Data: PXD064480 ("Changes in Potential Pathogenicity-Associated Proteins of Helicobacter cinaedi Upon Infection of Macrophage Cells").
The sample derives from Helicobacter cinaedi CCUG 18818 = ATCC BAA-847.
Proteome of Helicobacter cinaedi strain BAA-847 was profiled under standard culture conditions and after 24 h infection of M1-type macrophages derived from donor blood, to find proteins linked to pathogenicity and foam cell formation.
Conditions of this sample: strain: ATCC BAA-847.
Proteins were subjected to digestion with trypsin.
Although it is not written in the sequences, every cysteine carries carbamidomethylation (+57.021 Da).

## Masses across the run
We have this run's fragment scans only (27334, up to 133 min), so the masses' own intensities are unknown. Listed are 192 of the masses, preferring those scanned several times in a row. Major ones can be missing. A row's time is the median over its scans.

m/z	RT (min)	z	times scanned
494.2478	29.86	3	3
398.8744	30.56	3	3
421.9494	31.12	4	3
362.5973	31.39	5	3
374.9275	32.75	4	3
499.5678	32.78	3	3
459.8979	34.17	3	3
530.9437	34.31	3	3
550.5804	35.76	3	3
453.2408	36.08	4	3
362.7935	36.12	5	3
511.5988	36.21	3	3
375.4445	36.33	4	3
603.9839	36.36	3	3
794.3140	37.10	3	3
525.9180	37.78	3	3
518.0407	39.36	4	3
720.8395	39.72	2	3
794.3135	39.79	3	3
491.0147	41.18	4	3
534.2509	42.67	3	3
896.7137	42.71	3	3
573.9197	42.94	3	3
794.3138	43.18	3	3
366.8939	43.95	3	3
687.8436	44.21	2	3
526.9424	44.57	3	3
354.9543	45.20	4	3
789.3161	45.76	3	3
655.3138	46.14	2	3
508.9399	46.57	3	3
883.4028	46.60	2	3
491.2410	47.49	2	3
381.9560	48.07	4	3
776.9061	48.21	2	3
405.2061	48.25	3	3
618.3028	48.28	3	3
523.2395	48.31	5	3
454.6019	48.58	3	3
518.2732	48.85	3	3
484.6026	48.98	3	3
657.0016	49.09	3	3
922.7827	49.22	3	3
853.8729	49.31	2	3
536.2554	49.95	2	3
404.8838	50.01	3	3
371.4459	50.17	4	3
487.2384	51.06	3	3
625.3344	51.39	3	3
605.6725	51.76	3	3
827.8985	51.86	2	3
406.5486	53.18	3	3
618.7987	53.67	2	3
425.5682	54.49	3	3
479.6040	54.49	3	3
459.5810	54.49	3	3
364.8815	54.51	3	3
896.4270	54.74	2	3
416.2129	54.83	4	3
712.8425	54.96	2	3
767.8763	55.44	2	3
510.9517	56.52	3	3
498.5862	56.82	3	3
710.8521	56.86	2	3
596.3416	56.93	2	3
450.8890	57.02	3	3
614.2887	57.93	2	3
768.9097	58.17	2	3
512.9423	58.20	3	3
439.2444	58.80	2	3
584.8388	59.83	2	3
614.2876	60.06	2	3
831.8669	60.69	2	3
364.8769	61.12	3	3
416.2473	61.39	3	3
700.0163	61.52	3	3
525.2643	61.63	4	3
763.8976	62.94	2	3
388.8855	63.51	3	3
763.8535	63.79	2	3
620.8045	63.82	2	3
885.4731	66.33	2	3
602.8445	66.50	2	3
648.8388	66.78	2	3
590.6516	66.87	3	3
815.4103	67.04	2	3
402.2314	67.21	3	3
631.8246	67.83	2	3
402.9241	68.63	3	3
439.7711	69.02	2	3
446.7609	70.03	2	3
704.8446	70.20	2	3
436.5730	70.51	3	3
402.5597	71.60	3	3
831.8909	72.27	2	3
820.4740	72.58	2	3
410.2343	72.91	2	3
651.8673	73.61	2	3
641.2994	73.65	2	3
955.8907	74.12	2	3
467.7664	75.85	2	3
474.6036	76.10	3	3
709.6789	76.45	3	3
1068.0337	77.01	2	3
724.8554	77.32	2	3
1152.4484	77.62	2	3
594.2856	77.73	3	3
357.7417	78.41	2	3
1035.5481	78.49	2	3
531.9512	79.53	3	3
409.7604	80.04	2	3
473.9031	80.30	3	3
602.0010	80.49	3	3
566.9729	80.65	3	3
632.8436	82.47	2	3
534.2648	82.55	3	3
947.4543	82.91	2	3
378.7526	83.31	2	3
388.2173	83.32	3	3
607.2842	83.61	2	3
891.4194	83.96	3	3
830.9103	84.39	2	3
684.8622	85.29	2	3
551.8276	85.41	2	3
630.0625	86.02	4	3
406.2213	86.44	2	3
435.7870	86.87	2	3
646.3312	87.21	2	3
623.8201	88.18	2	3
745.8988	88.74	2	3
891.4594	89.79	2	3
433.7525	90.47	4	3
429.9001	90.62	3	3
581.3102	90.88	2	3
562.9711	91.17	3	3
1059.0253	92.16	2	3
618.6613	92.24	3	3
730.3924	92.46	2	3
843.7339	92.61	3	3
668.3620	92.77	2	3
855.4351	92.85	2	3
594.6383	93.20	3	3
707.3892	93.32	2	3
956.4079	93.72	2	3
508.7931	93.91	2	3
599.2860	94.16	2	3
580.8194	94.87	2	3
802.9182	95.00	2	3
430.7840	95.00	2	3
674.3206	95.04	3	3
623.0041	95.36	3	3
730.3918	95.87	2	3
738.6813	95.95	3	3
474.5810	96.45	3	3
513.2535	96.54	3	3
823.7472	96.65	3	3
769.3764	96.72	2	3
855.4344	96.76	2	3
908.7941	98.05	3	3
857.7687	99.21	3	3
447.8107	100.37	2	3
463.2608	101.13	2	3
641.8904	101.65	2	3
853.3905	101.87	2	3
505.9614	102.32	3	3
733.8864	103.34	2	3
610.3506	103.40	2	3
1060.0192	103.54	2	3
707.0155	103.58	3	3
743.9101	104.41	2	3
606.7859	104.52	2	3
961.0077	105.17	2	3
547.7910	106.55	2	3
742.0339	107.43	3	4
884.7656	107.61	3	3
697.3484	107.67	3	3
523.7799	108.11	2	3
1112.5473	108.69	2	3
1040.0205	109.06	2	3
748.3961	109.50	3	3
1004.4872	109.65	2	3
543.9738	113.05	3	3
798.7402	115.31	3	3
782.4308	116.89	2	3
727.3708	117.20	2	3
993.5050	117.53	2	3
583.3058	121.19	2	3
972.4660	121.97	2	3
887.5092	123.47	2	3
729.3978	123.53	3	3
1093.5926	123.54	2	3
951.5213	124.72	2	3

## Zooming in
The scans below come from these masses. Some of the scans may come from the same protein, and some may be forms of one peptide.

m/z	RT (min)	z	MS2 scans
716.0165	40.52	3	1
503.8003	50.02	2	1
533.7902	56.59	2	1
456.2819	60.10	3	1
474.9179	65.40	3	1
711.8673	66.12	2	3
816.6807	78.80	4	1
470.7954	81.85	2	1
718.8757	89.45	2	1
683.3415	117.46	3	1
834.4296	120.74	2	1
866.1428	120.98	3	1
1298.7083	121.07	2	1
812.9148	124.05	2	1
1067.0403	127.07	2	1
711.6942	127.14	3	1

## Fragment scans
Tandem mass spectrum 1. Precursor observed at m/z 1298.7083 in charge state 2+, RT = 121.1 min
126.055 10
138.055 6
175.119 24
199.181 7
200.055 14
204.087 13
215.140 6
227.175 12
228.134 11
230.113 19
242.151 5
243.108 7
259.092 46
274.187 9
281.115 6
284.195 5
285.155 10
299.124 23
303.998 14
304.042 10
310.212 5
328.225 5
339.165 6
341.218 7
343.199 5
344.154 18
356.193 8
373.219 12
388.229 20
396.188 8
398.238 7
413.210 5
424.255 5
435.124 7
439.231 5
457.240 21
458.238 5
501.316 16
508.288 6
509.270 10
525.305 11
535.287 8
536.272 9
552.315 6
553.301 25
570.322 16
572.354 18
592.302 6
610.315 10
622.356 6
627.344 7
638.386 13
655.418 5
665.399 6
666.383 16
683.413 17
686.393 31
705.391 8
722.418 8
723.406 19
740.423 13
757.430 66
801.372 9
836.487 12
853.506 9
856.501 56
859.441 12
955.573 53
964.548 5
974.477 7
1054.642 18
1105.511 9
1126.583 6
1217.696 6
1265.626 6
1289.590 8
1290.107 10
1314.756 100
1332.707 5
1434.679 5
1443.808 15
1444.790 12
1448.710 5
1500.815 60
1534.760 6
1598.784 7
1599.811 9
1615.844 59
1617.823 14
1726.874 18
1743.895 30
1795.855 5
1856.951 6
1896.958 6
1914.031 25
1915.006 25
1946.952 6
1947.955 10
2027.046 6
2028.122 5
Leading candidate: LLTQNLGLQN(deam)GEPYVVVANALNVR (secure)
From: SH3 domain protein (HCBAA847_2249, A0AAI8QI53)
Assigned peaks: y1 at 175.119 | a2 at 199.181 | int. LT at 215.140 | b2 at 227.175 | int. NL at 228.134 | int. TQ at 230.113 | int. LQ at 242.151 | int. QN at 243.108 | y2 at 274.187 | int. LGL at 284.195 | int. NLG at 285.155 | b3-H2O at 310.212 | b3 at 328.225 | int. LTQ at 343.199 | int. TQN at 344.154 | int. QNL at 356.193 | y3 at 388.229 | int. NLGL at 398.238 | int. LTQN at 457.240 | y4 at 501.316 | b5-H2O at 552.315 | b5-NH3 at 553.301 | b5 at 570.322 | y5 at 572.354 | a6 at 655.418 | b6-H2O at 665.399 | b6-NH3 at 666.383 | b6 at 683.413 | y6 at 686.393 | b7-H2O at 722.418 | b7-NH3 at 723.406 | b7 at 740.423 | y7 at 757.430 | b8-NH3 at 836.487 | b8 at 853.506 | y8 at 856.501 | y9 at 955.573 | b9-NH3 at 964.548 | y10 at 1054.642 | y21-NH3 2+ at 1126.583 | y11 at 1217.696 | b12-NH3 at 1265.626 | y12 at 1314.756 | y13 at 1443.808 | y14 at 1500.815 | y15 at 1615.844 | y16-NH3 at 1726.874 | y16 at 1743.895 | y17 at 1856.951 | y18-NH3 at 1896.958 | y18 at 1914.031

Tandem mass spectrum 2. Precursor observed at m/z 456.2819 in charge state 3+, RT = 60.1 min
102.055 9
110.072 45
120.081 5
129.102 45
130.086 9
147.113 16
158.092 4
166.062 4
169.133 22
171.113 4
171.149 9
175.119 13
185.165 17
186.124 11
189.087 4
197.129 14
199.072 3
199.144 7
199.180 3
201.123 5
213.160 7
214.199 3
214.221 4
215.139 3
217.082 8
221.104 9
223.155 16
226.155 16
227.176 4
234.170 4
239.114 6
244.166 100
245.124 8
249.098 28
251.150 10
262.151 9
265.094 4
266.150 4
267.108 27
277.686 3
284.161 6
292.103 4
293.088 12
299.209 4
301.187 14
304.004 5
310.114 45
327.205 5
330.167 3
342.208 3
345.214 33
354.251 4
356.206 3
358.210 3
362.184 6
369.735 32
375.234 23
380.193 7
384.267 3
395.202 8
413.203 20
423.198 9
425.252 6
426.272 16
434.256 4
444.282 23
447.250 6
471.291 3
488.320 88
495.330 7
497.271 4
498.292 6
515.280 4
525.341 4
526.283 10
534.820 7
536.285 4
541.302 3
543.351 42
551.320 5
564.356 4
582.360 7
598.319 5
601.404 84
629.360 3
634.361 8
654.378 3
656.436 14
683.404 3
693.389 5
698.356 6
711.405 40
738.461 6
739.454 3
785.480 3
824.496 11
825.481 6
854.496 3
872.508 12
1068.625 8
Leading candidate: LGKPVSEIVVTPK (secure)
From: Lipoprotein (HCBAA847_0148, A0AAI8MKR6)
Assigned peaks: immonium E at 102.055 | y1-H2O at 129.102 | y1-NH3 at 130.086 | y1 at 147.113 | b2 at 171.113 | y2-H2O at 226.155 | y2 at 244.166 | int. PVS-H2O at 266.150 | int. PVS at 284.161 | b3 at 299.209 | y3-H2O at 327.205 | int. SEI at 330.167 | y3 at 345.214 | b7 2+ at 356.206 | int. PVSE at 413.203 | y4-H2O at 426.272 | y4 at 444.282 | b5 at 495.330 | y5-H2O at 525.341 | y10 2+ at 534.820 | y5 at 543.351 | b6-H2O at 564.356 | b6 at 582.360 | y6 at 656.436 | b7-H2O at 693.389 | b7 at 711.405 | y7 at 785.480 | b8 at 824.496 | y8-H2O at 854.496 | y8 at 872.508 | y10 at 1068.625

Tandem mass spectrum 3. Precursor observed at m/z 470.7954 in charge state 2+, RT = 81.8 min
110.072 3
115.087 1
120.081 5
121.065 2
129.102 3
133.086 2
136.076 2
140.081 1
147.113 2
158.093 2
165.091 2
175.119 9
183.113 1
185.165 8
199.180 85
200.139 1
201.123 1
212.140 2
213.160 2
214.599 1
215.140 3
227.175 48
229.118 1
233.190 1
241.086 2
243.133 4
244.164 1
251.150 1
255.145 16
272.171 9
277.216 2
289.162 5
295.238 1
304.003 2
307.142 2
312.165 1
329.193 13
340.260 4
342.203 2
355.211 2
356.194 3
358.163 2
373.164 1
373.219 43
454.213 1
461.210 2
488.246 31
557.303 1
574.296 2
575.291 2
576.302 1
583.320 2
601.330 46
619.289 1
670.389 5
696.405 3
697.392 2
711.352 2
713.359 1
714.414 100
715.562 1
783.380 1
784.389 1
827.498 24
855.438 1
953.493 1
Leading candidate: ILLIDTPR (secure)
From: Lipoprotein (HCBAA847_0148, A0AAI8MKR6)
Assigned peaks: y1-NH3 at 158.093 | y1 at 175.119 | a2 at 199.180 | int. ID-CO at 201.123 | b2 at 227.175 | int. ID at 229.118 | y2-NH3 at 255.145 | y2 at 272.171 | b3 at 340.260 | int. LID at 342.203 | y3-H2O at 355.211 | y3-NH3 at 356.194 | y3 at 373.219 | y4 at 488.246 | y5-H2O at 583.320 | y5 at 601.330 | y6-H2O at 696.405 | y6-NH3 at 697.392 | y6 at 714.414 | y7 at 827.498

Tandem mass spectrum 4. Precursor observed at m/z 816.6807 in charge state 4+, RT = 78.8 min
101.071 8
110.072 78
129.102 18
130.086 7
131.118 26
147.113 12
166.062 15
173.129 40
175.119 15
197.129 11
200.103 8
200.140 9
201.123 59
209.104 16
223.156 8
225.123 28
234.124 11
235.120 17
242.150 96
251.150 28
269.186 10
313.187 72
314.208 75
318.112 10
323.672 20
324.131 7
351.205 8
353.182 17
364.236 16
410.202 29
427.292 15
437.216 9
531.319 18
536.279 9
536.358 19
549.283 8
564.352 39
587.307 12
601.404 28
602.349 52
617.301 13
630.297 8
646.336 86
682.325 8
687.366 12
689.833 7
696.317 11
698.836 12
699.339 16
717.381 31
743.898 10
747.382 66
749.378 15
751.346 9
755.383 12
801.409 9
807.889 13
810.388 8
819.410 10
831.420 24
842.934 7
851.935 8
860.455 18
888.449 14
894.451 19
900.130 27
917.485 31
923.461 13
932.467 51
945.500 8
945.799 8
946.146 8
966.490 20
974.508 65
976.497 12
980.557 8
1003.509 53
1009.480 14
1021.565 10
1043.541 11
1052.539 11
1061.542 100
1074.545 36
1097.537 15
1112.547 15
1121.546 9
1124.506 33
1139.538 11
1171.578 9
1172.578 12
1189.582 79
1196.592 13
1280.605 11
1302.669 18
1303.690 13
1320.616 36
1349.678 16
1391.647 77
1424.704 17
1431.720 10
Leading candidate: no confident match

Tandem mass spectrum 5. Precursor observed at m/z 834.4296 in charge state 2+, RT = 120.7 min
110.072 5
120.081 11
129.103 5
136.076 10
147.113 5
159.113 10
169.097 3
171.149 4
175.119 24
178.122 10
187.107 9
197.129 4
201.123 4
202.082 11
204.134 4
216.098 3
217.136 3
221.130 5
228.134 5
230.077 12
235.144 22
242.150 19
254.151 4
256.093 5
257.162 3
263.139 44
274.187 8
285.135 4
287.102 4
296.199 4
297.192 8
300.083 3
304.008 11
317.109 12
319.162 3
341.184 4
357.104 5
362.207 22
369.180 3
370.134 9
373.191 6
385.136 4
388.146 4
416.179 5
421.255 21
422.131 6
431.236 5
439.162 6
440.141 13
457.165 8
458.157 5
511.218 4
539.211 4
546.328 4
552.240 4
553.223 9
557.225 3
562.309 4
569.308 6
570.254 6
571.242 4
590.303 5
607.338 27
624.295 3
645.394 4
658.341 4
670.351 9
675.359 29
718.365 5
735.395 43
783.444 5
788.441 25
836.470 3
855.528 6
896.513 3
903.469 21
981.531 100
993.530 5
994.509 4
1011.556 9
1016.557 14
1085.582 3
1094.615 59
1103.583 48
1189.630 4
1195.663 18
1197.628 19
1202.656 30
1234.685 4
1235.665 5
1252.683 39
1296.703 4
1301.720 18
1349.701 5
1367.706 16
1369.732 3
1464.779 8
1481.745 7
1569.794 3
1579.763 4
Leading candidate: VSNDGTLFVQWFVR (secure)
From: Lipoprotein (HCBAA847_0148, A0AAI8MKR6)
Assigned peaks: immonium F at 120.081 | a2 at 159.113 | b2-H2O at 169.097 | y1 at 175.119 | b2 at 187.107 | int. SN at 202.082 | int. VQ at 228.134 | int. ND at 230.077 | y2-NH3 at 257.162 | y2 at 274.187 | int. SND at 317.109 | int. TLF at 362.207 | int. NDGT at 388.146 | b4 at 416.179 | y3 at 421.255 | b6-NH3 at 557.225 | y4-NH3 at 590.303 | y4 at 607.338 | y11-H2O 2+ at 675.359 | y5-NH3 at 718.365 | y5 at 735.395 | y7 at 981.531 | y8 at 1094.615 | y9 at 1195.663 | y10-NH3 at 1235.665 | y10 at 1252.683 | y11-H2O at 1349.701 | y11 at 1367.706 | y12 at 1481.745

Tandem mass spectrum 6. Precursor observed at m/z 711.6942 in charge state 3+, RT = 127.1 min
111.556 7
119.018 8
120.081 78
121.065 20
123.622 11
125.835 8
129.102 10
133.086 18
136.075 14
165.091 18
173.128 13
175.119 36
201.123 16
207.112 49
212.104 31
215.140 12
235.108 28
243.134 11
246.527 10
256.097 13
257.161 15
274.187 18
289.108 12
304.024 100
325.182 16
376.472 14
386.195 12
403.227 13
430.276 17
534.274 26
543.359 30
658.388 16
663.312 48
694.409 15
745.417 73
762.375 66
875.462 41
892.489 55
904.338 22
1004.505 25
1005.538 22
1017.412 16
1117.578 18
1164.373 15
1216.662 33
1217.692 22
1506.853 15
Leading candidate: SFFGEVSYPNLFSDILAAR (probable)
From: Lipoprotein (HCBAA847_0148, A0AAI8MKR6)
Assigned peaks: immonium F at 120.081 | immonium Y at 136.075 | y1 at 175.119 | a2 at 207.112 | b2 at 235.108 | y4 at 430.276 | y5 at 543.359 | y6 at 658.388 | y7 at 745.417 | y8-NH3 at 875.462 | y8 at 892.489 | y11 at 1216.662
Further peaks fit a co-eluting peptide: QDMVDDAELLELVEMEVR/3 at m/z 712.01, with y2 at 274.187 | y3 at 403.227 | y5 at 663.312 | y6 at 762.375 | b8 at 904.338 | y8 at 1004.505 | b9 at 1017.412

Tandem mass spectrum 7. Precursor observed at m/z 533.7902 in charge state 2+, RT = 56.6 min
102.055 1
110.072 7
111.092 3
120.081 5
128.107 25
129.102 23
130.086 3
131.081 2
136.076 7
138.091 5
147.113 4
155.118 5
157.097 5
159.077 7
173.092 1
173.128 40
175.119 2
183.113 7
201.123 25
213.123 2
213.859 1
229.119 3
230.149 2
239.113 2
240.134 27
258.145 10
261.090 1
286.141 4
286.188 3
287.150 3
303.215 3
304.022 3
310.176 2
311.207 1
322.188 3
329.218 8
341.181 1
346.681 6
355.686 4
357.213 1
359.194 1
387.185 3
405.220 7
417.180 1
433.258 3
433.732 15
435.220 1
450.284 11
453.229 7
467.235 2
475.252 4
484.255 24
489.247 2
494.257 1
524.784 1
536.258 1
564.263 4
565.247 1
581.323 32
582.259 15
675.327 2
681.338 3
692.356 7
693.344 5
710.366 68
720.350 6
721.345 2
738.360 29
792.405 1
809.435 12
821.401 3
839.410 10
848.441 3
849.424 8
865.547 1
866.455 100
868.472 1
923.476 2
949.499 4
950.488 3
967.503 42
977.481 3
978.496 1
Leading candidate: unidentified

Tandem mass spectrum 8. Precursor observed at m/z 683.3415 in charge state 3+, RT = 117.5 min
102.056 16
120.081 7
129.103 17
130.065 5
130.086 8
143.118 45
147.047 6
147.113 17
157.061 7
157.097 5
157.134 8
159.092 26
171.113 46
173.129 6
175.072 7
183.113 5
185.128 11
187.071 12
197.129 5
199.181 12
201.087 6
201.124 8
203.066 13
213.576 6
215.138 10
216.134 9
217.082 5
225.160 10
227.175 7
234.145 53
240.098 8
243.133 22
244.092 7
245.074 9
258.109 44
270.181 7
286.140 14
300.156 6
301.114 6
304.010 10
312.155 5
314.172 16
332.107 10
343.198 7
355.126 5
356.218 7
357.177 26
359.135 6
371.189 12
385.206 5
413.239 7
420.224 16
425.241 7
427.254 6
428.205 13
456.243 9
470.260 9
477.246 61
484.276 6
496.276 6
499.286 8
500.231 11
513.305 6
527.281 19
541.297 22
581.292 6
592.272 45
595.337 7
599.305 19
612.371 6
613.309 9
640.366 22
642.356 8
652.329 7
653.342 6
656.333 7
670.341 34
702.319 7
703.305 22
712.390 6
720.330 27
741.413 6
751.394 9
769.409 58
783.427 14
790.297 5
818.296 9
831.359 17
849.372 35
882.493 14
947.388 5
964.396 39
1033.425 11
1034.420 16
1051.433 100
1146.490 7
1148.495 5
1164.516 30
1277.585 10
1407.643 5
Leading candidate: VAVGEALEILSDEQDGWSK with an M+2 precursor (secure)
From: SH3 domain protein (HCBAA847_2249, A0AAI8QI53)
Assigned peaks: immonium E at 102.056 | y1-H2O at 129.103 | y1-NH3 at 130.086 | a2 at 143.118 | y1 at 147.113 | int. VG at 157.097 | int. AL-CO at 157.134 | immonium W at 159.092 | b2 at 171.113 | int. LS-CO at 173.129 | int. SD-CO at 175.072 | int. LS-H2O at 183.113 | int. AL at 185.128 | int. GE at 187.071 | int. IL-CO at 199.181 | int. EA at 201.087 | int. LS at 201.124 | int. SD at 203.066 | int. LE-CO at 215.138 | y2-H2O at 216.134 | int. DE-CO at 217.082 | int. IL at 227.175 | y2 at 234.145 | int. EQ-H2O at 240.098 | int. LE at 243.133 | int. QD at 244.092 | int. DE at 245.074 | int. EQ at 258.109 | b3 at 270.181 | int. VGE at 286.140 | int. QDG at 301.114 | int. EAL at 314.172 | int. SDE at 332.107 | int. LEI at 356.218 | int. AVGE at 357.177 | int. DGW at 359.135 | int. GEAL at 371.189 | y3 at 420.224 | int. ALEI at 427.254 | b5 at 456.243 | y4 at 477.246 | a6 at 499.286 | b6 at 527.281 | y5 at 592.272 | a7 at 612.371 | b7 at 640.366 | y6-H2O at 702.319 | y6-NH3 at 703.305 | y6 at 720.330 | a8 at 741.413 | b8-H2O at 751.394 | b8 at 769.409 | y7-H2O at 831.359 | y7 at 849.372 | b9 at 882.493 | y8 at 964.396 | y9-H2O at 1033.425 | y9-H2O M+1 at 1034.420 | y9 at 1051.433 | y10 at 1164.516

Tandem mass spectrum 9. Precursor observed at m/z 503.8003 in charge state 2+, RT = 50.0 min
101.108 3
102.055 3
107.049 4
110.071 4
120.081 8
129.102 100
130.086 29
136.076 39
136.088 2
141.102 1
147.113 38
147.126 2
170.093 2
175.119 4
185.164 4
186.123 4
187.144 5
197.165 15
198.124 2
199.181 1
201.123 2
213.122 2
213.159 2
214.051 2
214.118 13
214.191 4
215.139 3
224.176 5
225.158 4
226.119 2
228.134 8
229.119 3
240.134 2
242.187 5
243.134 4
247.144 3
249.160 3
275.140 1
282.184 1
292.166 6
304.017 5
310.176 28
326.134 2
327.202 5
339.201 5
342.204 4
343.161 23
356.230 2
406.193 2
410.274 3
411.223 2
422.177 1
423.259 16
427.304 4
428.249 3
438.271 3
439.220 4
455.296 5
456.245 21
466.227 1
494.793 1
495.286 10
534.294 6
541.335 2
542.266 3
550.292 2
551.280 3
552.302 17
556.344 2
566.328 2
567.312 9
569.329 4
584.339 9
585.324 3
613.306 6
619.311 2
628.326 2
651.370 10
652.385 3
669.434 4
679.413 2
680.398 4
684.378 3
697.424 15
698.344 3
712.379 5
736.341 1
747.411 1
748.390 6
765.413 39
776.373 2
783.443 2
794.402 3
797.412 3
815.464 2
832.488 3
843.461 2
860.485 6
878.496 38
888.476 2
Leading candidate: KLNVELYK (secure)
From: Lipoprotein (HCBAA847_0148, A0AAI8MKR6)
Assigned peaks: a1 at 101.108 | immonium E at 102.055 | y1-H2O at 129.102 | y1-NH3 at 130.086 | immonium Y at 136.076 | y1 at 147.113 | int. NV-CO at 186.123 | int. VE-CO at 201.123 | int. NV at 214.118 | a2 at 214.191 | int. EL-CO at 215.139 | b2-H2O at 224.176 | b2-NH3 at 225.158 | int. LN at 228.134 | int. VE at 229.119 | b2 at 242.187 | int. EL at 243.134 | y2-H2O at 292.166 | y2 at 310.176 | int. LNV at 327.202 | b3-NH3 at 339.201 | int. VEL at 342.204 | int. NVE at 343.161 | b3 at 356.230 | y3 at 423.259 | a4 at 427.304 | b4-NH3 at 438.271 | b4 at 455.296 | int. LNVE at 456.245 | precursor-H2O 2+ at 494.793 | precursor-NH3 2+ at 495.286 | y4-H2O at 534.294 | y4 at 552.302 | a5 at 556.344 | b5-H2O at 566.328 | b5-NH3 at 567.312 | b5 at 584.339 | y5 at 651.370 | b6-H2O at 679.413 | b6-NH3 at 680.398 | b6 at 697.424 | y6-NH3 at 748.390 | y6 at 765.413 | a7 at 832.488 | b7-NH3 at 843.461 | b7 at 860.485 | y7 at 878.496

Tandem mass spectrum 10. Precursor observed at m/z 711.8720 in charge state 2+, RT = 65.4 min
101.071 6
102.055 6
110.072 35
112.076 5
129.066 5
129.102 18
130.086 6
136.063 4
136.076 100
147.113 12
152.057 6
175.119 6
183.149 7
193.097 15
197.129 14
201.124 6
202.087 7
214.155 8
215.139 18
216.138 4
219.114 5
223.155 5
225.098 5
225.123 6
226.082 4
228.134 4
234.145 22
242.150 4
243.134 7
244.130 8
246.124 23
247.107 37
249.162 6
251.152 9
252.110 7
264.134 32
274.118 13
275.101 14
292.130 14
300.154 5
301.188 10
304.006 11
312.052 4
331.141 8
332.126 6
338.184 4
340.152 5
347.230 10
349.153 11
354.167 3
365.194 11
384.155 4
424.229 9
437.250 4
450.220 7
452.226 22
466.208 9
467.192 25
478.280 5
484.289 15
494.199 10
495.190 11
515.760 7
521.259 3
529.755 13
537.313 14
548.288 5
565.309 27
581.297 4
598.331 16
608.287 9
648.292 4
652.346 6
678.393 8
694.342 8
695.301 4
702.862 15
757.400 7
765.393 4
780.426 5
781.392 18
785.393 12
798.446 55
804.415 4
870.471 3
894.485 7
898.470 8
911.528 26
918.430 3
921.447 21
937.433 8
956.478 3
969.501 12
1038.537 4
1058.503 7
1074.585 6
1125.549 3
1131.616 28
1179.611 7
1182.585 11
Leading candidate: QYGYISLNHISK (secure)
From: SH3 domain protein (HCBAA847_2249, A0AAI8QI53)
Assigned peaks: a1 at 101.071 | immonium H at 110.072 | y1-H2O at 129.102 | y1-NH3 at 130.086 | immonium Y at 136.076 | y1 at 147.113 | int. IS at 201.124 | y2-H2O at 216.138 | int. HI-CO at 223.155 | int. LN at 228.134 | y2 at 234.145 | int. HI at 251.152 | int. NH at 252.110 | a2 at 264.134 | b2-H2O at 274.118 | b2-NH3 at 275.101 | b2 at 292.130 | b3-H2O at 331.141 | b3-NH3 at 332.126 | int. HIS at 338.184 | y3 at 347.230 | b3 at 349.153 | int. LNH at 365.194 | int. YGY at 384.155 | int. SLNH at 452.226 | int. LNHI at 478.280 | y4 at 484.289 | b4-H2O at 494.199 | b4-NH3 at 495.190 | b9-H2O 2+ at 529.755 | y5 at 598.331 | b6-NH3 at 695.301 | precursor-H2O 2+ at 702.862 | y7 at 798.446 | y8 at 911.528 | b8-H2O at 921.447 | b9-H2O at 1058.503 | y9 at 1074.585 | y10 at 1131.616

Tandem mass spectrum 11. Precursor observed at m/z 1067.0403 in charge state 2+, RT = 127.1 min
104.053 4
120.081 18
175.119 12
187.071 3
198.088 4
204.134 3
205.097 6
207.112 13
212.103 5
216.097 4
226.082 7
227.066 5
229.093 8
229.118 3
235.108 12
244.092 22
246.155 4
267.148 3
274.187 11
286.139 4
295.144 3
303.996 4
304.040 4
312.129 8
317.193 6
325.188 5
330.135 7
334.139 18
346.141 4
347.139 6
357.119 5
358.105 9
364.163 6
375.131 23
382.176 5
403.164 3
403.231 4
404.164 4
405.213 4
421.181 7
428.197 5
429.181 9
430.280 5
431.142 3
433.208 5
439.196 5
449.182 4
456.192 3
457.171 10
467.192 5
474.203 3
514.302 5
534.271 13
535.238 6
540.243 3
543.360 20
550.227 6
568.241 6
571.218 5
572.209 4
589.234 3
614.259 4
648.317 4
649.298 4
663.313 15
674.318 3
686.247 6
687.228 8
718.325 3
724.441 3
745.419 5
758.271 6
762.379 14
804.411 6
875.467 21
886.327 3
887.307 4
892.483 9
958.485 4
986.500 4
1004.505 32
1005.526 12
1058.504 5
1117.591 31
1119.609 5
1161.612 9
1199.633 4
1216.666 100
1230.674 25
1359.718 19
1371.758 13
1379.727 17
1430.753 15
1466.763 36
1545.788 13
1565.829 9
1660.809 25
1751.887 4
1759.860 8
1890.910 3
The same neutral mass as scan 6, in a different charge state and at about the same time. Recurring here: scan 6's b2, y1, y4, y5, y7, y8 and y11.
Leading candidate: SFFGEVSYPNLFSDILAAR (secure)
From: Lipoprotein (HCBAA847_0148, A0AAI8MKR6)
Assigned peaks: immonium F at 120.081 | y1 at 175.119 | a2 at 207.112 | b2 at 235.108 | y2 at 246.155 | int. GEV at 286.139 | y3 at 317.193 | int. PNL at 325.188 | int. FGE at 334.139 | b3-H2O at 364.163 | b3 at 382.176 | y4 at 430.280 | int. FGEV at 433.208 | b4 at 439.196 | a5 at 540.243 | y5 at 543.360 | b5-H2O at 550.227 | b5 at 568.241 | b6-H2O at 649.298 | int. PNLFSD at 674.318 | y7 at 745.419 | y8-NH3 at 875.467 | y8 at 892.483 | y10 at 1119.609 | y11-NH3 at 1199.633 | y11 at 1216.666 | y12 at 1379.727 | y13 at 1466.763 | y14 at 1565.829 | y16 at 1751.887
Further peaks fit a co-eluting peptide: QDMVDDAELLELVEMEVR/2 at m/z 1067.51, with b2 at 244.092 | y2 at 274.187 | b3 at 375.131 | y3 at 403.231 | b4 at 474.203 | y4 at 534.271 | y5 at 663.313 | y6 at 762.379 | y8 at 1004.505 | y9 at 1117.591 | y10 at 1230.674 | y11 at 1359.718 | y12 at 1430.753 | y13 at 1545.788 | y14 at 1660.809 | y16 at 1890.910

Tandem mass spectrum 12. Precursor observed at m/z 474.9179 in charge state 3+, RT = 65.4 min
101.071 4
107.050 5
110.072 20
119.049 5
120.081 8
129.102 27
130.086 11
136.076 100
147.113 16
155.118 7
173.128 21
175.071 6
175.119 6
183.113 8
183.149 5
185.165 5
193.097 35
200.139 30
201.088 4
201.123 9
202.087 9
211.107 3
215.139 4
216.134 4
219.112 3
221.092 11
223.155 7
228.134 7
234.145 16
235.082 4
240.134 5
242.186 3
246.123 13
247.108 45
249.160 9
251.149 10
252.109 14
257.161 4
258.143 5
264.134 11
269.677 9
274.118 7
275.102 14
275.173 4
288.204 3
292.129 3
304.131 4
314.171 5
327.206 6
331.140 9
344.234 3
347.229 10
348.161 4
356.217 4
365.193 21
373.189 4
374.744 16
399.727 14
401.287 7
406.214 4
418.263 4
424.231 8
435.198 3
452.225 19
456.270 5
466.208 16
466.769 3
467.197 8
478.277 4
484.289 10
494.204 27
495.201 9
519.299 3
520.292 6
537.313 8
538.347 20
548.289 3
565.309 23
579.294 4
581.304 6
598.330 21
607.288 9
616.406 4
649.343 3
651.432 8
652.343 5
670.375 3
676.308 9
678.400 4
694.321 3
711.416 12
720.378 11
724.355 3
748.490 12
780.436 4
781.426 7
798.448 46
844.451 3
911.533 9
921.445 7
Same neutral mass as scan 10, in a different charge state and at about the same time. Shared peaks include that scan's b2, y1, y2, y3, y4, y5, y7 and y8.
Leading candidate: QYGYISLNHISK (secure)
From: SH3 domain protein (HCBAA847_2249, A0AAI8QI53)
Assigned peaks: a1 at 101.071 | immonium H at 110.072 | y1-H2O at 129.102 | y1-NH3 at 130.086 | immonium Y at 136.076 | y1 at 147.113 | y2-H2O at 216.134 | y2 at 234.145 | a2 at 264.134 | b2-H2O at 274.118 | b2-NH3 at 275.102 | b2 at 292.129 | b3-H2O at 331.140 | y3 at 347.229 | int. LNH at 365.193 | y7 2+ at 399.727 | int. SLNH at 452.225 | y8 2+ at 456.270 | int. LNHI at 478.277 | y4 at 484.289 | b4-H2O at 494.204 | y5-NH3 at 581.304 | y5 at 598.330 | b5-H2O at 607.288 | b6-H2O at 694.321 | y6 at 711.416 | y7-H2O at 780.436 | y7-NH3 at 781.426 | y7 at 798.448 | y8 at 911.533 | b8-H2O at 921.445

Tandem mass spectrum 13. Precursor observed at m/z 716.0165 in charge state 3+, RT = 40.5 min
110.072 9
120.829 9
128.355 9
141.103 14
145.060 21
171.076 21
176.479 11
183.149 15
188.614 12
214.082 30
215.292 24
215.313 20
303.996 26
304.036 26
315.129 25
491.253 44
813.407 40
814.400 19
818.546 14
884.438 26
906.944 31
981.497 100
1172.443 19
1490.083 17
Leading candidate: no confident match

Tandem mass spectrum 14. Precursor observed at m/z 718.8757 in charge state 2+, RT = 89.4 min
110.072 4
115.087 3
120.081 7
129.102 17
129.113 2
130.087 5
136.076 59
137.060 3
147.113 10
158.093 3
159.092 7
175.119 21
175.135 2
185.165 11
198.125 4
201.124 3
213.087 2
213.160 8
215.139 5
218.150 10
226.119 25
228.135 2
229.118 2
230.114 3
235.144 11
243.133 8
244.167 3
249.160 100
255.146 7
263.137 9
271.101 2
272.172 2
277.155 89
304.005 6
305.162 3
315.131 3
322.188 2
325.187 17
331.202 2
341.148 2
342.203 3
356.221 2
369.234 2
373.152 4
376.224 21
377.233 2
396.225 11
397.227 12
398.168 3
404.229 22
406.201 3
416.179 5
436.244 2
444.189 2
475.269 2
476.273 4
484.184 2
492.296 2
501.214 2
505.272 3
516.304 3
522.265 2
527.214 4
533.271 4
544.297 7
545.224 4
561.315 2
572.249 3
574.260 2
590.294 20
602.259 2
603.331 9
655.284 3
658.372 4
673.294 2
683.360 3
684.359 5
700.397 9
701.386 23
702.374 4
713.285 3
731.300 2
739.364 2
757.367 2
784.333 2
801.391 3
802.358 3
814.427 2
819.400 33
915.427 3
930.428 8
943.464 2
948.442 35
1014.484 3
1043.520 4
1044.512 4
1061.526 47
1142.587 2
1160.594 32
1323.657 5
Leading candidate: IYVLETQGEWAK (secure)
From: SH3 domain protein (HCBAA847_2249, A0AAI8QI53)
Assigned peaks: y1-H2O at 129.102 | y1-NH3 at 130.087 | immonium Y at 136.076 | y1 at 147.113 | immonium W at 159.092 | int. VL-CO at 185.165 | y2-NH3 at 201.124 | int. VL at 213.160 | int. LE-CO at 215.139 | y2 at 218.150 | int. TQ at 230.114 | int. YV-CO at 235.144 | int. LE at 243.133 | a2 at 249.160 | int. YV at 263.137 | b2 at 277.155 | int. QGE at 315.131 | int. VLE at 342.203 | int. GEW at 373.152 | b3 at 376.224 | y3 at 404.229 | int. ETQG at 416.179 | int. GEWA at 444.189 | y9-H2O 2+ at 522.265 | y4 at 533.271 | y5 at 590.294 | b6-H2O at 701.386 | y7-H2O at 801.391 | y7 at 819.400 | y8-H2O at 930.428 | y8 at 948.442 | y9-H2O at 1043.520 | y9 at 1061.526 | y10-H2O at 1142.587 | y10 at 1160.594 | y11 at 1323.657

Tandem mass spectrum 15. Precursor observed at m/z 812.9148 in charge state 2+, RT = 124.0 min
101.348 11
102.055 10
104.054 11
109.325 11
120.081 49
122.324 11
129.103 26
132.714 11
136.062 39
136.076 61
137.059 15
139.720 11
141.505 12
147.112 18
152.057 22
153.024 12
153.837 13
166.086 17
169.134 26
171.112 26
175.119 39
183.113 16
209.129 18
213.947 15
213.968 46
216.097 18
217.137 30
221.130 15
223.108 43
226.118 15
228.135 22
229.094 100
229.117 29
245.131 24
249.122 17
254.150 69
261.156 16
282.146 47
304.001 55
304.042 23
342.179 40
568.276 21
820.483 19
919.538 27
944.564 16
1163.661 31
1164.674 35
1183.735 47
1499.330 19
Leading candidate: not identified

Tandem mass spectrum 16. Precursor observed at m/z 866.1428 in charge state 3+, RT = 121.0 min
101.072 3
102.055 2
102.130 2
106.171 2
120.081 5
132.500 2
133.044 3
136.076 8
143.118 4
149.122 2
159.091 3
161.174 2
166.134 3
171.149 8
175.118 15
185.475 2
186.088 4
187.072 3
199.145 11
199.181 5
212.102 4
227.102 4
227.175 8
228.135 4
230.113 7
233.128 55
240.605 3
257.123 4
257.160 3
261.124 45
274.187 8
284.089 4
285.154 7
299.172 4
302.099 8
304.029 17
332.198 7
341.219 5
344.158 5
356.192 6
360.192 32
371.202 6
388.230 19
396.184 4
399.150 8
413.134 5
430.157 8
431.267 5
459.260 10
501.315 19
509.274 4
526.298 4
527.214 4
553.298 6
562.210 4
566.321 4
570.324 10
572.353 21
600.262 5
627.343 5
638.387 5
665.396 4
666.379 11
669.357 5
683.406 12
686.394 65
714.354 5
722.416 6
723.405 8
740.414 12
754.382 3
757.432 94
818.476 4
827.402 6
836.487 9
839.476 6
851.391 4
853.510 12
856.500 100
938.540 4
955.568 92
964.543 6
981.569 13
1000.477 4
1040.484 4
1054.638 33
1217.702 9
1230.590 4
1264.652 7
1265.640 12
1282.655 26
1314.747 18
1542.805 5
Same neutral mass as scan 1, in a different charge state and at about the same time. The peaks in common include that scan's y5, y6, y7, y8, y9, y10, y11 and y12.
Leading candidate: LLTQNLGLQN(deam)GEPYVVVANALNVR (probable)
From: SH3 domain protein (HCBAA847_2249, A0AAI8QI53)
Assigned peaks: immonium Q at 101.072 | immonium E at 102.055 | immonium Y at 136.076 | int. VV-CO at 171.149 | y1 at 175.118 | int. AN at 186.088 | int. GE at 187.072 | int. VV at 199.145 | a2 at 199.181 | int. TQ-H2O at 212.102 | int. EP at 227.102 | b2 at 227.175 | int. NL at 228.135 | int. TQ at 230.113 | int. PY-CO at 233.128 | int. ANA at 257.123 | y2-NH3 at 257.160 | int. PY at 261.124 | y2 at 274.187 | int. N(deam)GE-H2O at 284.089 | int. NLG at 285.154 | int. GLQ at 299.172 | int. N(deam)GE at 302.099 | int. TQN at 344.158 | int. QNL at 356.192 | int. PYV at 360.192 | y3-NH3 at 371.202 | y3 at 388.230 | int. N(deam)GEP at 399.150 | int. QN(deam)GE at 430.157 | int. PYVV at 459.260 | y4 at 501.315 | b5-NH3 at 553.298 | b5 at 570.324 | y5 at 572.353 | b6-H2O at 665.396 | b6-NH3 at 666.379 | b6 at 683.406 | y6 at 686.394 | b7-NH3 at 723.405 | y7 at 757.432 | b8-NH3 at 836.487 | y8-NH3 at 839.476 | b8 at 853.510 | y8 at 856.500 | y9-NH3 at 938.540 | y9 at 955.568 | b9-NH3 at 964.543 | b9 at 981.569 | y10 at 1054.638 | y11 at 1217.702 | b12-H2O at 1264.652 | b12-NH3 at 1265.640 | b12 at 1282.655 | y12 at 1314.747

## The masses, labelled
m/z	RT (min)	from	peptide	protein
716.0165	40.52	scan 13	unassigned	-
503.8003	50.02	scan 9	KLNVELYK	Lipoprotein (A0AAI8MKR6)
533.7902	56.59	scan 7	unassigned	-
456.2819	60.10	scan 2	LGKPVSEIVVTPK	Lipoprotein (A0AAI8MKR6)
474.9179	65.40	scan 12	QYGYISLNHISK	SH3 domain protein (A0AAI8QI53)
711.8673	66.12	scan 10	QYGYISLNHISK	SH3 domain protein (A0AAI8QI53)
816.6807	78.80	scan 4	unassigned	-
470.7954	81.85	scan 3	ILLIDTPR	Lipoprotein (A0AAI8MKR6)
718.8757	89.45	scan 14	IYVLETQGEWAK	SH3 domain protein (A0AAI8QI53)
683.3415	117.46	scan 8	VAVGEALEILSDEQDGWSK with an M+2 precursor	SH3 domain protein (A0AAI8QI53)
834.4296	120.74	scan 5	VSNDGTLFVQWFVR	Lipoprotein (A0AAI8MKR6)
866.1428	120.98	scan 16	LLTQNLGLQN(deam)GEPYVVVANALNVR	SH3 domain protein (A0AAI8QI53)
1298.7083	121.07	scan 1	LLTQNLGLQN(deam)GEPYVVVANALNVR	SH3 domain protein (A0AAI8QI53)
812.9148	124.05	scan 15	unassigned	-
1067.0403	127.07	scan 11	SFFGEVSYPNLFSDILAAR	Lipoprotein (A0AAI8MKR6)
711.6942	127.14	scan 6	SFFGEVSYPNLFSDILAAR	Lipoprotein (A0AAI8MKR6)

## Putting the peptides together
- Scans 1, 8, 10, 12, 14 and 16: 4 peptides of SH3 domain protein (HCBAA847_2249, A0AAI8QI53). These scans cover residues 164-182, 197-220, 239-250 and 257-268 of its 271 residues.
- Scans 2, 3, 5, 6, 9 and 11: 5 peptides of Lipoprotein (HCBAA847_0148, A0AAI8MKR6). These scans cover residues 65-72, 89-109, 126-144 and 154-167 of its 205 residues.